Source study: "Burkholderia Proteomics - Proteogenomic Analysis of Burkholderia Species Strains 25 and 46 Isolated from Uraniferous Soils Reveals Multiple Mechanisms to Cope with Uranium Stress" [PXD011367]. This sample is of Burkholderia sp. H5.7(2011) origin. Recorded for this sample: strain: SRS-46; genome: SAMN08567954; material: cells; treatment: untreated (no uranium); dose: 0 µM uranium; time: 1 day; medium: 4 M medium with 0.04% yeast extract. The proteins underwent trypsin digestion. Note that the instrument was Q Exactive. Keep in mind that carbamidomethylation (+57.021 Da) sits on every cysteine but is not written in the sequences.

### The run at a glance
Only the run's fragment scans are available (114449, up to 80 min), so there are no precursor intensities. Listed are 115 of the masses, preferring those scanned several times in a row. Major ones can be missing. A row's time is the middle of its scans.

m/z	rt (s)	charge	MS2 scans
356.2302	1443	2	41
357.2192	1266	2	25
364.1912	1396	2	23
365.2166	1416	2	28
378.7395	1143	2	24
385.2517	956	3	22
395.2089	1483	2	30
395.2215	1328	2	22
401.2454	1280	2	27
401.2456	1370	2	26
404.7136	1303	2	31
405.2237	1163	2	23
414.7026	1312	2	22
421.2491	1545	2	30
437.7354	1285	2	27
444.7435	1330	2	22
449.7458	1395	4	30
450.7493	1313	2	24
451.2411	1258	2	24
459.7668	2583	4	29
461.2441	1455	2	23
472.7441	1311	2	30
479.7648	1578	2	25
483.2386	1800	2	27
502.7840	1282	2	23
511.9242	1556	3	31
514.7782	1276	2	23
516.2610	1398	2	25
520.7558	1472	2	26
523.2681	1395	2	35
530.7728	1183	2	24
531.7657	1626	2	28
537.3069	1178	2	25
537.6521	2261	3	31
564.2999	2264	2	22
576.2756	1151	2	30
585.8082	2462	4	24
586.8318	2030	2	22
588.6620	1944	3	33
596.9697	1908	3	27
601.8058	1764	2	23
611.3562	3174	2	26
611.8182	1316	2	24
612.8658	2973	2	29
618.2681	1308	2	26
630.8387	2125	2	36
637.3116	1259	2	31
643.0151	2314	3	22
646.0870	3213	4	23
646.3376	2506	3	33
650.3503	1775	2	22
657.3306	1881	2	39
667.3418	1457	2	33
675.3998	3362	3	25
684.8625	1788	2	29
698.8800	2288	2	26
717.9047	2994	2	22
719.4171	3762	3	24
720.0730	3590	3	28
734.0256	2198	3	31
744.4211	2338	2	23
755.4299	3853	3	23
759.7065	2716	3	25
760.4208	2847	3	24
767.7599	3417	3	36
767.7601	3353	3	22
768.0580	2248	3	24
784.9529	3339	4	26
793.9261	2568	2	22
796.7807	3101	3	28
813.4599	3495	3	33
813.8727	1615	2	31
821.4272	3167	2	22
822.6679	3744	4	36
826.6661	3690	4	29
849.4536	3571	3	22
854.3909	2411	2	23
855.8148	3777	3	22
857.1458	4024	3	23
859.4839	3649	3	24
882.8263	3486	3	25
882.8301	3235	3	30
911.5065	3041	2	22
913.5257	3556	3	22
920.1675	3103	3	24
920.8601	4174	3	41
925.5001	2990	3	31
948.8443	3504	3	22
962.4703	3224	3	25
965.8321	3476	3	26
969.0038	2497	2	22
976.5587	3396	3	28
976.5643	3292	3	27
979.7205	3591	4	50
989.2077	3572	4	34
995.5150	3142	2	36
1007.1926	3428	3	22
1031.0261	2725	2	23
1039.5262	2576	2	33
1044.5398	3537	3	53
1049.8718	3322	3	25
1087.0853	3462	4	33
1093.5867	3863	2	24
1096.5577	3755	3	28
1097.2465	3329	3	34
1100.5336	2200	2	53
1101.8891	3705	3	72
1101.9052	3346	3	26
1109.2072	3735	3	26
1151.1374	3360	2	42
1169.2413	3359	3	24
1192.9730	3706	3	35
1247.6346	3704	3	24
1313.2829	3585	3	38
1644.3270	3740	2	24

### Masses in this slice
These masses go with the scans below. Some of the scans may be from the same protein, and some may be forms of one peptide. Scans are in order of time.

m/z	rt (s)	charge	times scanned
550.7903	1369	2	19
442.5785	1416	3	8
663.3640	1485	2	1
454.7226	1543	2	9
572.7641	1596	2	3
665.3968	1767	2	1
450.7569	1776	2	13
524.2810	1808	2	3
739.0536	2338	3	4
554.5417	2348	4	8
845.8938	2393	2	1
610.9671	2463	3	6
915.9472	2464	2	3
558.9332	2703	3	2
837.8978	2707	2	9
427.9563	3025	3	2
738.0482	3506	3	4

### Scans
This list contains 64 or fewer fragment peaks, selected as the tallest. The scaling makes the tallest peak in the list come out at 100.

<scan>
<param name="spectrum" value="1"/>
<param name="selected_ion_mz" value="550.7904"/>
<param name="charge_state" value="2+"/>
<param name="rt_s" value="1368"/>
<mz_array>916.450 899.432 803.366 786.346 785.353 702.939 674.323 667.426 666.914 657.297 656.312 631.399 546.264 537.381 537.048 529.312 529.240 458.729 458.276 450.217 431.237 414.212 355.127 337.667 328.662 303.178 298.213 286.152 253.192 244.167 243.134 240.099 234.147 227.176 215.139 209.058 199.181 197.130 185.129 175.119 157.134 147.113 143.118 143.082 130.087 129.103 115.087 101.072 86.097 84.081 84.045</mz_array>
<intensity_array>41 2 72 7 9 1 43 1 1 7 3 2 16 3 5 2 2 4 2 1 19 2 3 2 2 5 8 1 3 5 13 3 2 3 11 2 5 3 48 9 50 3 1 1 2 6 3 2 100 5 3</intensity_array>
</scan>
Possible peptides:
1) ALIEQDQQR - 0.99
Protein: Trigger factor (tig, A0A1R1JGI0, Burkholderia ubonensis)
Peak labels:
84.045  Imm-E-H2O
86.097  Imm-L/I
101.072  Imm-Q
157.134  a2
175.119  y1
185.129  b2
199.181  internal LI-CO
215.139  internal IE-CO
227.176  internal LI
243.134  internal IE
286.152  y2-NH3
298.213  b3
303.178  y2
328.662  y5-H2O^2+
337.667  y5^2+
414.212  y3-NH3
431.237  y3
450.217  y7-NH3^2+
458.729  y7^2+
529.240  y4-NH3
546.264  y4
656.312  y5-H2O
657.297  y5-NH3
674.323  y5
785.353  y6-H2O
786.346  y6-NH3
803.366  y6
899.432  y7-NH3
916.450  y7

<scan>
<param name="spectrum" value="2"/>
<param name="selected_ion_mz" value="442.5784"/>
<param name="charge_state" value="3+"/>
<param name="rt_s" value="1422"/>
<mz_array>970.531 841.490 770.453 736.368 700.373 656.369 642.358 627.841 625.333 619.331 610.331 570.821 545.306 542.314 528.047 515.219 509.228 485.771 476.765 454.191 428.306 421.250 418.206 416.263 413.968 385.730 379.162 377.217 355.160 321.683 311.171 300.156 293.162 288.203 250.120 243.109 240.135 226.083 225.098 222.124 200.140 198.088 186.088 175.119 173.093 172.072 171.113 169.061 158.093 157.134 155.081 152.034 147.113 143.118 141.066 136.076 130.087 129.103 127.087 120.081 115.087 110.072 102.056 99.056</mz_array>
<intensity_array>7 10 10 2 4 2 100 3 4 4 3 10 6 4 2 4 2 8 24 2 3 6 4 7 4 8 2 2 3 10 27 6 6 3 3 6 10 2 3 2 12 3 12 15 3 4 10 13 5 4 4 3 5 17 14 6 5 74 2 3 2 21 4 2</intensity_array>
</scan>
Possible peptides:
1) ANGLEAKPEQIR - 0.99
Protein: Trigger factor (tig, A0A1R1JGI0, Burkholderia ubonensis)
Peak labels:
102.056  Imm-E
143.118  internal GL-CO
158.093  a2
169.061  b2-NH3
171.113  internal GL
172.072  internal NG
175.119  y1
186.088  b2
200.140  internal AK
225.098  b3-H2O
226.083  b3-NH3
243.109  b3
288.203  y2
300.156  internal GLE
321.683  y5^2+
355.160  internal PEQ
377.217  y6-NH3^2+
385.730  y6^2+
416.263  y3
421.250  y7^2+
476.765  y8-H2O^2+
485.771  y8^2+
542.314  y9^2+
545.306  y4
570.821  y10^2+
619.331  y11-NH3^2+
625.333  y5-NH3
627.841  y11^2+
642.358  y5
770.453  y6
841.490  y7
970.531  y8

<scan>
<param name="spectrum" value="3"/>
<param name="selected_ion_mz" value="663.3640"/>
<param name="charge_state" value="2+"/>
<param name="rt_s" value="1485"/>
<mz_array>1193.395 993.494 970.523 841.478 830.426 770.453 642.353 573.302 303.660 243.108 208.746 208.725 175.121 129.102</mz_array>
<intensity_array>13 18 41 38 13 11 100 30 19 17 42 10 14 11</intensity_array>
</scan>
The same neutral mass as scan 2, in a different charge state. The peaks in common include scan 2's b3, y1, y5, y6, y7 and y8.
Possible peptides:
1) ANGLEAKPEQIR - 0.99
Protein: Trigger factor (tig, A0A1R1JGI0, Burkholderia ubonensis)
Peak labels:
175.121  y1
243.108  b3
642.353  y5
770.453  y6
841.478  y7
970.523  y8

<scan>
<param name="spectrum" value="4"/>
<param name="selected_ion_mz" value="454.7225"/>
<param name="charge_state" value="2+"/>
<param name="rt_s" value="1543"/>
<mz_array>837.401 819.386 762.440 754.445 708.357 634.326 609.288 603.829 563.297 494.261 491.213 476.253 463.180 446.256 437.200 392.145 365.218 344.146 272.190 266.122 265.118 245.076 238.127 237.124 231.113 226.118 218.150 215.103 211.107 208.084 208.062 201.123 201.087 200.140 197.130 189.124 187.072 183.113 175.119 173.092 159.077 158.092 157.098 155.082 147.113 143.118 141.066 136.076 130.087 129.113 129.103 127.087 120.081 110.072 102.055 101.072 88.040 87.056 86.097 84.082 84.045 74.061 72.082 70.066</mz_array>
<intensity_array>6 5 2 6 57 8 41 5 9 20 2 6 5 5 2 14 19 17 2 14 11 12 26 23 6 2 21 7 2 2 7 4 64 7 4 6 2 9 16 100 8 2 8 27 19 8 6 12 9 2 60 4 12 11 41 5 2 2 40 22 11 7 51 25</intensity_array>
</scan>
Possible peptides:
1) AEVDEFAK - 0.99
Protein: Trigger factor (tig, A0A1R1JGI0, Burkholderia ubonensis)
Peak labels:
72.082  Imm-V
84.045  Imm-E-H2O
84.082  Imm-K-NH3
88.040  Imm-D
102.055  Imm-E
120.081  Imm-F
129.103  y1-H2O
130.087  y1-NH3
147.113  y1
173.092  a2
200.140  y2-H2O
201.087  b2
201.123  y2-NH3
215.103  internal VD
218.150  y2
245.076  internal DE
344.146  internal EVD
365.218  y3
392.145  internal DEF
463.180  internal DEFA
476.253  y4-H2O
491.213  internal VDEF
494.261  y4
609.288  y5
708.357  y6
819.386  y7-H2O
837.401  y7

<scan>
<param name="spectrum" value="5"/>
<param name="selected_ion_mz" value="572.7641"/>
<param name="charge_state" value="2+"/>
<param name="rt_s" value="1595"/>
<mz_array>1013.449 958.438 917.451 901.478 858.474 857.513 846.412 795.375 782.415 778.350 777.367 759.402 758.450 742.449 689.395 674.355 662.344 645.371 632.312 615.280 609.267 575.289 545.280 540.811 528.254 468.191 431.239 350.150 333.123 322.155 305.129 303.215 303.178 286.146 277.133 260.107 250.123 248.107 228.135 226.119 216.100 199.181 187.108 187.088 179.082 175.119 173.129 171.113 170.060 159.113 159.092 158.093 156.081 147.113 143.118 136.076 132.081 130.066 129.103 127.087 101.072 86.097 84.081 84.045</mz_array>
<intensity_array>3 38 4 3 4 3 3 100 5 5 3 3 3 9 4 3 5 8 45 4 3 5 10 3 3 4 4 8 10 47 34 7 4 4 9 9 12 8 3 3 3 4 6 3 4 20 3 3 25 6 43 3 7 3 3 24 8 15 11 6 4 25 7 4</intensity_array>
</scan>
Possible peptides:
1) WYYSNQQR - 0.99
Protein: Trigger factor (tig, A0A1R1JGI0, Burkholderia ubonensis)
Peak labels:
84.045  Imm-Q-NH3
101.072  Imm-Q
136.076  Imm-Y
158.093  y1-NH3
159.092  Imm-W
175.119  y1
303.178  y2
322.155  a2
350.150  b2
431.239  y3
528.254  y4-NH3
545.280  y4
615.280  y5-NH3
632.312  y5
777.367  y6-H2O
778.350  y6-NH3
795.375  y6
958.438  y7

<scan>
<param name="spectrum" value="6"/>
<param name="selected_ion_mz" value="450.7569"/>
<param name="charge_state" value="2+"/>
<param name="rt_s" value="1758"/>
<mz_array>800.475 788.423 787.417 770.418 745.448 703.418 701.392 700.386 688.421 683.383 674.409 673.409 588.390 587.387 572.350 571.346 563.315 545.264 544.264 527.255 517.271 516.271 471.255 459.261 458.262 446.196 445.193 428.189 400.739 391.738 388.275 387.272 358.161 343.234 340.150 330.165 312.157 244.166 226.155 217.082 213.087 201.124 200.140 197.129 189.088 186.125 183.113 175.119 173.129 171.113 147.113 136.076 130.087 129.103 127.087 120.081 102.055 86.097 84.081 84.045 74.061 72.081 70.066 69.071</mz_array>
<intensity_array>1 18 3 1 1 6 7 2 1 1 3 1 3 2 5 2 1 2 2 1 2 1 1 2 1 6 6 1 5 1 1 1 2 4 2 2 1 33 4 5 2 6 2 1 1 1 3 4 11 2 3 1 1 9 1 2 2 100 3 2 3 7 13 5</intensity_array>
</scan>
Possible peptides:
1) ISELDVPK - 0.99
Protein: Trigger factor (tig, A0A1R1JGI0, Burkholderia ubonensis)
Peak labels:
70.066  Imm-P
72.081  Imm-V
84.045  Imm-E-H2O
84.081  Imm-K-NH3
86.097  Imm-L/I
102.055  Imm-E
129.103  y1-H2O
130.087  y1-NH3
147.113  y1
173.129  a2
183.113  b2-H2O
189.088  internal SE-CO
197.129  internal VP
201.124  b2
217.082  internal SE
226.155  y2-H2O
244.166  y2
312.157  b3-H2O
330.165  b3
340.150  internal ELD-H2O
343.234  y3
358.161  internal ELD
445.193  internal SELD
458.262  y4
571.346  y5
700.386  y6
787.417  y7

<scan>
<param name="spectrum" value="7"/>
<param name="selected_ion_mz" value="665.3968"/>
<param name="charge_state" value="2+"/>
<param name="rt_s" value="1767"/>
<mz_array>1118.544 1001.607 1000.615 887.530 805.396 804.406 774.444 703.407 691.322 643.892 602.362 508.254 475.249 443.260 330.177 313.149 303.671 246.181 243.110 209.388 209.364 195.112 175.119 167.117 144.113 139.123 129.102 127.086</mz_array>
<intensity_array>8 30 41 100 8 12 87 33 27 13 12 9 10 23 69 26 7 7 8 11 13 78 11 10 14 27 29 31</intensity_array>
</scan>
Possible peptides: unidentified

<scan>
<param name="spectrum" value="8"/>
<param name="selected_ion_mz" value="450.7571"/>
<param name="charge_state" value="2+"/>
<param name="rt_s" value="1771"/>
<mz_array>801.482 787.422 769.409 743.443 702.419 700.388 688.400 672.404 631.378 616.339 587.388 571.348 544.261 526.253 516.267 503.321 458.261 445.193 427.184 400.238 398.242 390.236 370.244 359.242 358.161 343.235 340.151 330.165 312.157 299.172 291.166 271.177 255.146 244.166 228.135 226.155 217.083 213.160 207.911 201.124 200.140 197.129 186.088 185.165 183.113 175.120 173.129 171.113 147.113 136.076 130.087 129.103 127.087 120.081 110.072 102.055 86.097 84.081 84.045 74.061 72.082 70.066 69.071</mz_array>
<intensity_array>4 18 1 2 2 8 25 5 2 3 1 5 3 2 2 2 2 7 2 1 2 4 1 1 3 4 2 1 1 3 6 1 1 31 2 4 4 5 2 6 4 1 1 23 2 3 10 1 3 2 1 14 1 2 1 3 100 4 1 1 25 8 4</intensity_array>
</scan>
The same precursor as scan 6 and at about the same time. Shared peaks include scan 6's b3, y1, y2, y3, y4, y5, y6 and y7.
Possible peptides:
1) ISELDVPK - 0.99
Protein: Trigger factor (tig, A0A1R1JGI0, Burkholderia ubonensis)
Peak labels:
70.066  Imm-P
72.082  Imm-V
84.045  Imm-E-H2O
84.081  Imm-K-NH3
86.097  Imm-L/I
102.055  Imm-E
129.103  y1-H2O
130.087  y1-NH3
147.113  y1
173.129  a2
183.113  b2-H2O
197.129  internal VP
201.124  b2
217.083  internal SE
226.155  y2-H2O
244.166  y2
312.157  b3-H2O
330.165  b3
340.151  internal ELD-H2O
343.235  y3
358.161  internal ELD
445.193  internal SELD
458.261  y4
571.348  y5
700.388  y6
769.409  y7-H2O
787.422  y7

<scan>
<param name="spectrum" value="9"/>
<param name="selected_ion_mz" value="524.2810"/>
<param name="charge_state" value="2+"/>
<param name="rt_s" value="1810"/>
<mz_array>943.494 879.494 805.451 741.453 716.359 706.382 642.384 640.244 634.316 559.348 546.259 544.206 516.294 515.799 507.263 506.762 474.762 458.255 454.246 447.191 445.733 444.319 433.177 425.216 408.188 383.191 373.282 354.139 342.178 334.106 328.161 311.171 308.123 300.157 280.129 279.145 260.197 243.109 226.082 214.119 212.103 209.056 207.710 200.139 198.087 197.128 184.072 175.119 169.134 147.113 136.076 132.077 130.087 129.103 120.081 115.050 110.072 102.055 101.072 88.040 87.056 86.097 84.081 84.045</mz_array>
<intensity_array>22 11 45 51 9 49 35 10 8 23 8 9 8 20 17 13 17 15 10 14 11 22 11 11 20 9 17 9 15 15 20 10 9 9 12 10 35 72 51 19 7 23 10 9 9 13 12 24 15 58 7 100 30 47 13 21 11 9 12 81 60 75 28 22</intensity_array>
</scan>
Possible peptides:
1) NQVM(+15.99)DALLK - 0.99
Protein: Trigger factor (tig, A0A1R1JGI0, Burkholderia ubonensis)
Peak labels:
84.045  Imm-Q-NH3
84.081  Imm-K-NH3
86.097  Imm-L/I
87.056  a1
88.040  Imm-D
101.072  Imm-Q
129.103  y1-H2O
130.087  y1-NH3
147.113  y1
226.082  b2-NH3
243.109  b2
260.197  y2
300.157  internal DAL
334.106  internal M(+15.99)DA
342.178  b3
373.282  y3
425.216  b4-CH4SO
433.177  internal VM(+15.99)DA
444.319  y4
447.191  internal M(+15.99)DAL
458.255  y8-H2O^2+
559.348  y5
642.384  y6-CH4SO
706.382  y6
741.453  y7-CH4SO
805.451  y7

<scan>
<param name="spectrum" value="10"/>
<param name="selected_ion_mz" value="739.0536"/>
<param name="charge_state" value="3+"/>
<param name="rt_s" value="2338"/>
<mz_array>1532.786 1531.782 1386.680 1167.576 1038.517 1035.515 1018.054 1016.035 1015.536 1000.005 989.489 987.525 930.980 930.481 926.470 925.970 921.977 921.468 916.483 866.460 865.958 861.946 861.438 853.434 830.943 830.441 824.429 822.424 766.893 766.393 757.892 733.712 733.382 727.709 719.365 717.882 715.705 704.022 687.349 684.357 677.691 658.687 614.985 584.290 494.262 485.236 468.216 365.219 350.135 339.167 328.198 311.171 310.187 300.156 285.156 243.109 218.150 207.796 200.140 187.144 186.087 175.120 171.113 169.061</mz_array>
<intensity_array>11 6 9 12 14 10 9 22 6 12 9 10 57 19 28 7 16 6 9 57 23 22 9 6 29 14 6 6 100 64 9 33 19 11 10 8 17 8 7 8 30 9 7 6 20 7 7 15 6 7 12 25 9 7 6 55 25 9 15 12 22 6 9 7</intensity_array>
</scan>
Relative to scan 2, this peptide measures about 889.43 Da heavier. Shared peaks include that scan's b2 and b3. Shifted by that mass, divided by the ion's charge: that scan's y5 to 1531.782 (y13 here), y5^2+ to 766.393 (y13^2+ here), y6^2+ to 830.441 (y14^2+ here), y7^2+ to 865.958 (y15^2+ here), y8^2+ to 930.481 (y16^2+ here).
Possible peptides:
1) ANGLEAKPEQIRAEVDEFAK - 0.99
Protein: Trigger factor (tig, A0A1R1JGI0, Burkholderia ubonensis)
Peak labels:
169.061  b2-NH3
186.087  b2
200.140  y2-H2O
218.150  y2
243.109  b3
285.156  internal NGL
300.156  internal GLE
339.167  b4-NH3
365.219  y3
485.236  b5
494.262  y4
733.382  p-NH3^3+
733.712  p-NH3^3+ isotope
766.393  y13^2+
766.893  y13^2+ isotope
830.441  y14^2+
861.438  b16^2+
865.958  y15^2+
921.468  y16-H2O^2+
925.970  b17^2+
930.481  y16^2+
1015.536  y18^2+
1038.517  b10
1531.782  y13

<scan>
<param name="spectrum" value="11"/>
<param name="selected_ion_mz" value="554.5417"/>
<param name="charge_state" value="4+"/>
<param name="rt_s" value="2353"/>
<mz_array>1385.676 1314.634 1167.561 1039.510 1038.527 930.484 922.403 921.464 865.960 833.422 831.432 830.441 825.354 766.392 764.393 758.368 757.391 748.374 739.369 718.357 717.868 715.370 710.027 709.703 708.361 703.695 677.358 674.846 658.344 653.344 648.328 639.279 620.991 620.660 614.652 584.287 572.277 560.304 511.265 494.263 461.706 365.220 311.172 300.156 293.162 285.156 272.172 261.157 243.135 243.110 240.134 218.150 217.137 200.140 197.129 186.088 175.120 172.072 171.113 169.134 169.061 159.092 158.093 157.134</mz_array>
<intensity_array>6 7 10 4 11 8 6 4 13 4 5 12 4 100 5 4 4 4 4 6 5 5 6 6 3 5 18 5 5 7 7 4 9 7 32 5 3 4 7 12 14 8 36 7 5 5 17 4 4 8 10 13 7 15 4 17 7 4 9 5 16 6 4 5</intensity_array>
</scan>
The same neutral mass as scan 10, at another charge and at about the same time. Shared peaks include that scan's b10, y2, y3, y4, y13^2+, y14^2+, y15^2+ and y16^2+.
Possible peptides:
1) ANGLEAKPEQIRAEVDEFAK - 0.99
Protein: Trigger factor (tig, A0A1R1JGI0, Burkholderia ubonensis)
Peak labels:
158.093  a2
169.061  b2-NH3
171.113  internal GL
172.072  internal NG
186.088  b2
200.140  y2-H2O
218.150  y2
243.110  b3
243.135  internal LE
285.156  internal NGL
300.156  internal GLE
365.220  y3
494.263  y4
511.265  y13^3+
620.660  y16^3+
620.991  y16^3+ isotope
653.344  y11^2+
658.344  y17^3+
677.358  y18^3+
708.361  y6
715.370  y19^3+
717.868  y12^2+
757.391  y13-H2O^2+
764.393  b8-NH3
766.392  y13^2+
830.441  y14^2+
865.960  y15^2+
930.484  y16^2+
1038.527  b10

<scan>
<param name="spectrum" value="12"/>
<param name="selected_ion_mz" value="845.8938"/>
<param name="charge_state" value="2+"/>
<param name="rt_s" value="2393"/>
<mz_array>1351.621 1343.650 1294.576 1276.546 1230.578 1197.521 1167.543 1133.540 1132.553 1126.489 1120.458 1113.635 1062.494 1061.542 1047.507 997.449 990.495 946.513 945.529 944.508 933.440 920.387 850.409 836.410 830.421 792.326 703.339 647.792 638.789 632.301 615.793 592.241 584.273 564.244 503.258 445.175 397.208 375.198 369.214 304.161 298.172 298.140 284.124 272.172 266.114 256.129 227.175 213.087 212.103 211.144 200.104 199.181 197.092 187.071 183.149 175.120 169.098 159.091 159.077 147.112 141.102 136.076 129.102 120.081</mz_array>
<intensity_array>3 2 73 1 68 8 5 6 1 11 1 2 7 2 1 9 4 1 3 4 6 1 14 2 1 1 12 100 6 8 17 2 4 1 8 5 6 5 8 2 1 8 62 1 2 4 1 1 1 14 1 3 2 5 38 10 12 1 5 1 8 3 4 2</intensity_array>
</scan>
Possible peptides:
1) DAPIPAEM(+15.99)FAEQAER - 0.99
Protein: Trigger factor (tig, A0A1R1JGI0, Burkholderia ubonensis)
Peak labels:
120.081  Imm-F
141.102  internal AP-CO
159.077  a2
169.098  internal AP
175.120  y1
183.149  internal PI-CO
187.071  b2
200.104  internal QA
211.144  internal PI
256.129  a3
266.114  b3-H2O
284.124  b3
298.140  internal PAE
304.161  y2
369.214  a4
375.198  y3
397.208  b4
445.175  internal PAEM(+15.99)
503.258  y4
592.241  internal PAEM(+15.99)F
615.793  y11-CH4SO^2+
632.301  y5
638.789  y11-H2O^2+
647.792  y11^2+
703.339  y6
850.409  y7
933.440  y8-CH4SO
997.449  y8
1062.494  y9-CH4SO
1126.489  y9
1197.521  y10
1230.578  y11-CH4SO
1294.576  y11

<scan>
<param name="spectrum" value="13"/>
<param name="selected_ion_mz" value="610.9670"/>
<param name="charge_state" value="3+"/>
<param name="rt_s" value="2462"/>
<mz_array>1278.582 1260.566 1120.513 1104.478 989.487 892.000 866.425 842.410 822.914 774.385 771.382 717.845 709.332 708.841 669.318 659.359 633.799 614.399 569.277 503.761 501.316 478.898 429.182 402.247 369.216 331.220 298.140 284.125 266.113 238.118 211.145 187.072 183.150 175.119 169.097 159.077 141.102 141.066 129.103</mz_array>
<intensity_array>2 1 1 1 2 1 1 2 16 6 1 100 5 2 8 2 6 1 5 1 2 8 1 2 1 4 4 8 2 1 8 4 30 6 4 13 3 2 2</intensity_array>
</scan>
Against scan 12, this peptide measures about 140.11 Da heavier. The peaks in common include scan 12's b2, b3 and y1. Moved by the same mass, divided by the ion's charge: that scan's y11^2+ to 717.845 (y12^2+ here).
Possible peptides:
1) DAPIPAEMFAEQAERR - 0.99
Protein: Trigger factor (tig, A0A1R1JGI0, Burkholderia ubonensis)
Peak labels:
141.102  internal AP-CO
159.077  a2
169.097  internal AP
175.119  y1
183.150  internal PI-CO
187.072  b2
211.145  internal PI
266.113  b3-H2O
284.125  b3
298.140  internal PAE
331.220  y2
429.182  internal PAEM
503.761  y8^2+
569.277  y9^2+
633.799  y10^2+
659.359  y5
669.318  y11^2+
708.841  y12-H2O^2+
709.332  y12-NH3^2+
717.845  y12^2+
771.382  y6-NH3
774.385  y13^2+
822.914  y14^2+
842.410  y7-NH3
989.487  y8-NH3
1120.513  y9-NH3

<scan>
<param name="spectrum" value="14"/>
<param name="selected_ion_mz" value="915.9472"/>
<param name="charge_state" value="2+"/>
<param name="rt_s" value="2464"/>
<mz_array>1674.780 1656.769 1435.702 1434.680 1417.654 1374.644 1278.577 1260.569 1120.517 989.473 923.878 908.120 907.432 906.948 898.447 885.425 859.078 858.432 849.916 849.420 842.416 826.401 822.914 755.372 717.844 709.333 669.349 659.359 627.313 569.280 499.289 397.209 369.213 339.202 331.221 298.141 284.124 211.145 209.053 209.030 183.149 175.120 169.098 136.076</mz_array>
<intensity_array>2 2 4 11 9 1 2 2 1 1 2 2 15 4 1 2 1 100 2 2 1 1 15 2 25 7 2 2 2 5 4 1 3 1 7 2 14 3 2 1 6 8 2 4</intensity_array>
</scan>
Same neutral mass as scan 13, in a different charge state and at about the same time. Recurring here: that scan's b3, y1, y2, y5, y9^2+, y12^2+ and y14^2+.
Possible peptides:
1) DAPIPAEMFAEQAERR - 0.99
Protein: Trigger factor (tig, A0A1R1JGI0, Burkholderia ubonensis)
Peak labels:
169.098  internal AP
175.120  y1
183.149  internal PI-CO
211.145  internal PI
284.124  b3
298.141  internal PAE
331.221  y2
369.213  a4
397.209  b4
569.280  y9^2+
659.359  y5
709.333  y12-NH3^2+
717.844  y12^2+
822.914  y14^2+
842.416  y7-NH3
849.420  y15-H2O^2+
849.916  y15-NH3^2+
858.432  y15^2+
906.948  p-H2O^2+
907.432  p-NH3^2+
989.473  y8-NH3
1120.517  y9-NH3
1417.654  y12-NH3
1434.680  y12
1656.769  b15

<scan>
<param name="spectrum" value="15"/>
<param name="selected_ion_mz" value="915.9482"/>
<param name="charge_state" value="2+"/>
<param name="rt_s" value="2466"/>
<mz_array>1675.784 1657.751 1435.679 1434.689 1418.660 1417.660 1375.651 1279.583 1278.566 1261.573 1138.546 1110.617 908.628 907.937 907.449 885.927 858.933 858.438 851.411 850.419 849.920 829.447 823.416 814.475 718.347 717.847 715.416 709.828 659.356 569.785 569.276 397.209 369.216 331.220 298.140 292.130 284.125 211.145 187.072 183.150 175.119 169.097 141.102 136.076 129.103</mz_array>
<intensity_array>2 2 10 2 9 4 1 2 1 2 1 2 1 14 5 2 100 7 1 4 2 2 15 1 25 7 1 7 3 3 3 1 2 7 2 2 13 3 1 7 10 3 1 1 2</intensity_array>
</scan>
Same precursor as scan 14 and at about the same time. Recurring here: that scan's b4, y1, y2, y5, y9^2+, y12, y12^2+ and y15^2+.
Possible peptides:
1) DAPIPAEMFAEQAERR - 0.99
Protein: Trigger factor (tig, A0A1R1JGI0, Burkholderia ubonensis)
Peak labels:
175.119  y1
187.072  b2
284.125  b3
331.220  y2
369.216  a4
397.209  b4
569.276  y9^2+
659.356  y5
717.847  y12^2+
849.920  y15-NH3^2+
850.419  y15-NH3^2+ isotope
858.438  y15^2+
1417.660  y12-NH3
1434.689  y12

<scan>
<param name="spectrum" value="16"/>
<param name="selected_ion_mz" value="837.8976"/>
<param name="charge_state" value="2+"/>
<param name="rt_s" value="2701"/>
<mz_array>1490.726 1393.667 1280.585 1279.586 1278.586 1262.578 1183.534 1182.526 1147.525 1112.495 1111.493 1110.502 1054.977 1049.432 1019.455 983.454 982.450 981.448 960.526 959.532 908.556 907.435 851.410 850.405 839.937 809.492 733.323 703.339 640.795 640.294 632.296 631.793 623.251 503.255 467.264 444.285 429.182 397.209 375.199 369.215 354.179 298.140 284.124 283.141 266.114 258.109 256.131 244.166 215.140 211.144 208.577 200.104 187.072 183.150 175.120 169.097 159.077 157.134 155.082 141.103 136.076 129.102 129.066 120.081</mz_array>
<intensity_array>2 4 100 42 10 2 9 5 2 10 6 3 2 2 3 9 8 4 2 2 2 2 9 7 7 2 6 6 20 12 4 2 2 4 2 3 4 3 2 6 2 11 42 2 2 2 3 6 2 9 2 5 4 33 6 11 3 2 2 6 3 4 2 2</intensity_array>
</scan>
Compared with scan 12, the neutral mass is about 15.99 Da lighter. Recurring here: scan 12's b3, b4, y1, y3, y4, y5, y6 and y7. Moved by the same mass: scan 12's y8 to 981.448, y9 to 1110.502, y11 to 1278.586.
Possible peptides:
1) DAPIPAEMFAEQAER - 0.99
Protein: Trigger factor (tig, A0A1R1JGI0, Burkholderia ubonensis)
Peak labels:
120.081  Imm-F
159.077  a2
175.120  y1
187.072  b2
256.131  a3
266.114  b3-H2O
284.124  b3
298.140  internal PAE
369.215  a4
375.199  y3
397.209  b4
429.182  internal PAEM
503.255  y4
632.296  y5
703.339  y6
850.405  y7
981.448  y8
1110.502  y9
1278.586  y11

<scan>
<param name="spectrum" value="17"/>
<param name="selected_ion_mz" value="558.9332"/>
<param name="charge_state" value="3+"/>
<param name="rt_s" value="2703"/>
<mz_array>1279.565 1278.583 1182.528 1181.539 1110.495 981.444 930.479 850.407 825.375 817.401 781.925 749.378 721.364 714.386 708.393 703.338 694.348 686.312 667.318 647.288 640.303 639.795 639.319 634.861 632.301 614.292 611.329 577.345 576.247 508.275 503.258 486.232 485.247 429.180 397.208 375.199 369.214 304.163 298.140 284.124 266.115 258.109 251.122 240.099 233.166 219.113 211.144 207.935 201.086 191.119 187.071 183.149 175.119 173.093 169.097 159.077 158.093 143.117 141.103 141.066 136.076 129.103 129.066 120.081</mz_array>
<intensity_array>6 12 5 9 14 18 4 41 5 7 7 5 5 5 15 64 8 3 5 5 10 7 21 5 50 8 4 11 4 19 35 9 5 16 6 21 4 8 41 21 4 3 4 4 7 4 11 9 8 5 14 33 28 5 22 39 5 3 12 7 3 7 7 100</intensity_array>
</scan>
Same neutral mass as scan 16, in a different charge state and at about the same time. Recurring here: that scan's y3, y4, y5, y6, y7, y8, y9 and y11.
Possible peptides:
1) DAPIPAEMFAEQAER - 0.99
Protein: Trigger factor (tig, A0A1R1JGI0, Burkholderia ubonensis)
Peak labels:
120.081  Imm-F
141.103  internal AP-CO
158.093  y1-NH3
159.077  a2
169.097  internal AP
173.093  internal AE-CO
175.119  y1
183.149  internal PI-CO
187.071  b2
191.119  internal FA-CO
201.086  internal AE
211.144  internal PI
219.113  internal FA
240.099  internal EQ-H2O
258.109  internal EQ
266.115  b3-H2O
284.124  b3
298.140  internal PAE
304.163  y2
369.214  a4
375.199  y3
397.208  b4
429.180  internal PAEM
485.247  y4-H2O
486.232  y4-NH3
503.258  y4
508.275  internal PIPAE
576.247  internal PAEMF
614.292  y5-H2O
632.301  y5
639.319  internal PIPAEM
639.795  y11^2+
647.288  internal PAEMFA
686.312  y6-NH3
694.348  b7
703.338  y6
825.375  b8
850.407  y7
981.444  y8
1110.495  y9
1181.539  y10
1278.583  y11

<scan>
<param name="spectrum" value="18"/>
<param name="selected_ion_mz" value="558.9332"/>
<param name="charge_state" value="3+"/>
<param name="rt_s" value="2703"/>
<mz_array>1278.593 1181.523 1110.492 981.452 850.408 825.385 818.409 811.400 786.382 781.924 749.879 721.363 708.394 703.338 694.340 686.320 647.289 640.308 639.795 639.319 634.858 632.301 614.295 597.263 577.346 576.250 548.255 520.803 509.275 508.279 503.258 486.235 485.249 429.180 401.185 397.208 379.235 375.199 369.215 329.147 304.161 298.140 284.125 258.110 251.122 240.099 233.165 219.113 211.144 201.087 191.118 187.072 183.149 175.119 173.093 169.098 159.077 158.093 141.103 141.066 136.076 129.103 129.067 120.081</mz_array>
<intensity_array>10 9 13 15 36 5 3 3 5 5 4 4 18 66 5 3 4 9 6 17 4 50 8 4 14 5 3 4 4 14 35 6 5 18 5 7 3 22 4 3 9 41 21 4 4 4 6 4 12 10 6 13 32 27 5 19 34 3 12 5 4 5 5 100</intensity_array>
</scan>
The same precursor as scan 17 and at about the same time. The peaks in common include that scan's y5, y6, y7, y8, y9, y10, y11 and y11^2+.
Possible peptides:
1) DAPIPAEMFAEQAER - 0.99
Protein: Trigger factor (tig, A0A1R1JGI0, Burkholderia ubonensis)
Peak labels:
120.081  Imm-F
141.103  internal AP-CO
158.093  y1-NH3
159.077  a2
169.098  internal AP
173.093  internal AE-CO
175.119  y1
183.149  internal PI-CO
187.072  b2
191.118  internal FA-CO
201.087  internal AE
211.144  internal PI
219.113  internal FA
240.099  internal EQ-H2O
258.110  internal EQ
284.125  b3
298.140  internal PAE
304.161  y2
329.147  internal AEQ
369.215  a4
375.199  y3
379.235  internal APIP
397.208  b4
429.180  internal PAEM
485.249  y4-H2O
486.235  y4-NH3
503.258  y4
508.279  internal PIPAE
576.250  internal PAEMF
614.295  y5-H2O
632.301  y5
639.319  internal PIPAEM
639.795  y11^2+
647.289  internal PAEMFA
686.320  y6-NH3
694.340  b7
703.338  y6
825.385  b8
850.408  y7
981.452  y8
1110.492  y9
1181.523  y10
1278.593  y11

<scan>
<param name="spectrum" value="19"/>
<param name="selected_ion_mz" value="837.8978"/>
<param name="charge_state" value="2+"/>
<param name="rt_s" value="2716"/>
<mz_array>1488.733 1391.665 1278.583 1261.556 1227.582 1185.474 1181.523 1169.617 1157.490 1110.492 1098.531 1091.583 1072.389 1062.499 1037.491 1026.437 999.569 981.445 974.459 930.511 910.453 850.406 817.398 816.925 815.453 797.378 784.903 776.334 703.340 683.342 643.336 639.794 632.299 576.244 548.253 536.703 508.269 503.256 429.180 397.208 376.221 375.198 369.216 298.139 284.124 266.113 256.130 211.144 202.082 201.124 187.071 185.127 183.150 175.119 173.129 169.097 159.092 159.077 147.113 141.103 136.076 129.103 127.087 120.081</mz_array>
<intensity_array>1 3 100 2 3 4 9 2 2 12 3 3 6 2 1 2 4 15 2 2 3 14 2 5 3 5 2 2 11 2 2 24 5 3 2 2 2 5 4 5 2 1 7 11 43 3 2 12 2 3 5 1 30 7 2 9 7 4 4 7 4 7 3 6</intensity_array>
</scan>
The same precursor as scan 16 and at about the same time. Recurring here: scan 16's y3, y4, y5, y6, y7, y8, y9 and y11.
Possible peptides:
1) DAPIPAEMFAEQAER - 0.99
Protein: Trigger factor (tig, A0A1R1JGI0, Burkholderia ubonensis)
Peak labels:
120.081  Imm-F
141.103  internal AP-CO
159.077  a2
169.097  internal AP
175.119  y1
183.150  internal PI-CO
187.071  b2
211.144  internal PI
256.130  a3
266.113  b3-H2O
284.124  b3
298.139  internal PAE
369.216  a4
375.198  y3
397.208  b4
429.180  internal PAEM
503.256  y4
632.299  y5
639.794  y11^2+
703.340  y6
850.406  y7
981.445  y8
1110.492  y9
1181.523  y10
1261.556  y11-NH3
1278.583  y11
1391.665  y12
1488.733  y13

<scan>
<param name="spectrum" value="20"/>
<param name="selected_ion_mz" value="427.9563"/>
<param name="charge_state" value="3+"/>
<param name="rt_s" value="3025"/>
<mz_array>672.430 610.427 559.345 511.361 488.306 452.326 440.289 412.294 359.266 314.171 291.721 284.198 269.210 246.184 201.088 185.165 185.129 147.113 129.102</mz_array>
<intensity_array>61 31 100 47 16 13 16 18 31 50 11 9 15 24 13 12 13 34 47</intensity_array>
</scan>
Possible peptides:
1) VKLGLVLAELVK - 0.99
Protein: Trigger factor (tig, A0A1R1JGI0, Burkholderia ubonensis)
Peak labels:
129.102  y1-H2O
147.113  y1
185.129  internal LA
201.088  internal AE
246.184  y2
284.198  internal LGL
314.171  internal LAE
359.266  y3
412.294  internal KLGL
488.306  y4
511.361  b5
559.345  y5
610.427  b6
672.430  y6

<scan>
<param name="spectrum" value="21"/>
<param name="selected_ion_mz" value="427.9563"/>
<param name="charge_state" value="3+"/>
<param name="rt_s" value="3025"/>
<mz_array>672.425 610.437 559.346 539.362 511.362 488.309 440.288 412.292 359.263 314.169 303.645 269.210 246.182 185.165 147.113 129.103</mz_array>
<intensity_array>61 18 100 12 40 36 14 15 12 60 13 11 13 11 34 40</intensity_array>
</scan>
Same precursor as scan 20 and at about the same time. Recurring here: that scan's b5, y1, y2, y3, y4, y5 and y6.
Possible peptides:
1) VKLGLVLAELVK - 0.99
Protein: Trigger factor (tig, A0A1R1JGI0, Burkholderia ubonensis)
Peak labels:
129.103  y1-H2O
147.113  y1
246.182  y2
314.169  internal LAE
359.263  y3
412.292  internal KLGL
488.309  y4
511.362  b5
559.346  y5
672.425  y6

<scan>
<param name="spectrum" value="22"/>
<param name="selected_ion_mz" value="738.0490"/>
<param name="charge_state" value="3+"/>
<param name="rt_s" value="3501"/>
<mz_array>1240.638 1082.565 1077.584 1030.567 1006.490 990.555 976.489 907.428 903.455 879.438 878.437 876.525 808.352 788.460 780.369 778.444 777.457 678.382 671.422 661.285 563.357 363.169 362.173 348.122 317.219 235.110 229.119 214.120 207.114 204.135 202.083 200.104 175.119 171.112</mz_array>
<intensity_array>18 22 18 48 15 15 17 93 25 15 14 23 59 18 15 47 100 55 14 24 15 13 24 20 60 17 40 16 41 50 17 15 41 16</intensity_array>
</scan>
Possible peptides:
1) LAEM(+15.99)EAFVVESNVVDFVLGK - 0.99
Protein: Trigger factor (tig, A0A1R1JGI0, Burkholderia ubonensis)
Peak labels:
171.112  internal LG
202.083  internal SN
204.135  y2
214.120  internal NV
229.119  internal VE
317.219  y3
348.122  internal AEM(+15.99)
362.173  internal VDF
563.357  y5
661.285  b6
678.382  y6
777.457  y7
808.352  b7
876.525  y8
907.428  b8
990.555  y9
1006.490  b9
1077.584  y10

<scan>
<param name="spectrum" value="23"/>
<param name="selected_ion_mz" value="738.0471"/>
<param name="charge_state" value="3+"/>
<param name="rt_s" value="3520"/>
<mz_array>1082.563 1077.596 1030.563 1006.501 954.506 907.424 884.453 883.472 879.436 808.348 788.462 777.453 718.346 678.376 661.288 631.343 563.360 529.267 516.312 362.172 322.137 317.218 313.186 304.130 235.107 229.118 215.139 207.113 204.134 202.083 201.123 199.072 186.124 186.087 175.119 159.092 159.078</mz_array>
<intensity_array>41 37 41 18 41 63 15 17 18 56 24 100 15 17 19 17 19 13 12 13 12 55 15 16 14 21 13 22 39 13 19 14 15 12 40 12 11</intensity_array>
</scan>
Same precursor as scan 22 and at about the same time. Recurring here: that scan's b8, b9, y2, y3, y5, y6, y7 and y10.
Possible peptides:
1) LAEM(+15.99)EAFVVESNVVDFVLGK - 0.99
Protein: Trigger factor (tig, A0A1R1JGI0, Burkholderia ubonensis)
Peak labels:
186.124  y2-H2O
201.123  internal VE-CO
202.083  internal SN
204.134  y2
229.118  internal VE
313.186  internal NVV
317.218  y3
362.172  internal VDF
563.360  y5
661.288  b6
678.376  y6
777.453  y7
808.348  b7
907.424  b8
1006.501  b9
1077.596  y10

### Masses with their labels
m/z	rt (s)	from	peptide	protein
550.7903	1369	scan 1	ALIEQDQQR	tig
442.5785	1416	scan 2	ANGLEAKPEQIR	tig
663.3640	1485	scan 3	ANGLEAKPEQIR	tig
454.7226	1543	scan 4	AEVDEFAK	tig
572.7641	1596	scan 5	WYYSNQQR	tig
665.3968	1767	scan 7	unlabelled	-
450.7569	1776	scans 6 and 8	ISELDVPK	tig
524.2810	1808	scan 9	NQVM(+15.99)DALLK	tig
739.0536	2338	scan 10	ANGLEAKPEQIRAEVDEFAK	tig
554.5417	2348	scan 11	ANGLEAKPEQIRAEVDEFAK	tig
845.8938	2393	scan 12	DAPIPAEM(+15.99)FAEQAER	tig
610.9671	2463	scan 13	DAPIPAEMFAEQAERR	tig
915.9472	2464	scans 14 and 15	DAPIPAEMFAEQAERR	tig
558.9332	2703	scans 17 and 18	DAPIPAEMFAEQAER	tig
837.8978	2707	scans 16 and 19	DAPIPAEMFAEQAER	tig
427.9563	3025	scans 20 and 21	VKLGLVLAELVK	tig
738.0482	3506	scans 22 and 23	LAEM(+15.99)EAFVVESNVVDFVLGK	tig

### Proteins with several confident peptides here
- Scans 1, 2, 3, 4, 5, 6, 8, 9, 10, 11, 12, 13, 14, 15, 16, 17, 18, 19, 20, 21, 22 and 23: 11 peptides of Trigger factor (tig, A0A1R1JGI0, Burkholderia ubonensis). These scans cover residues 299-324, 343-390 and 401-428 of its 448 residues.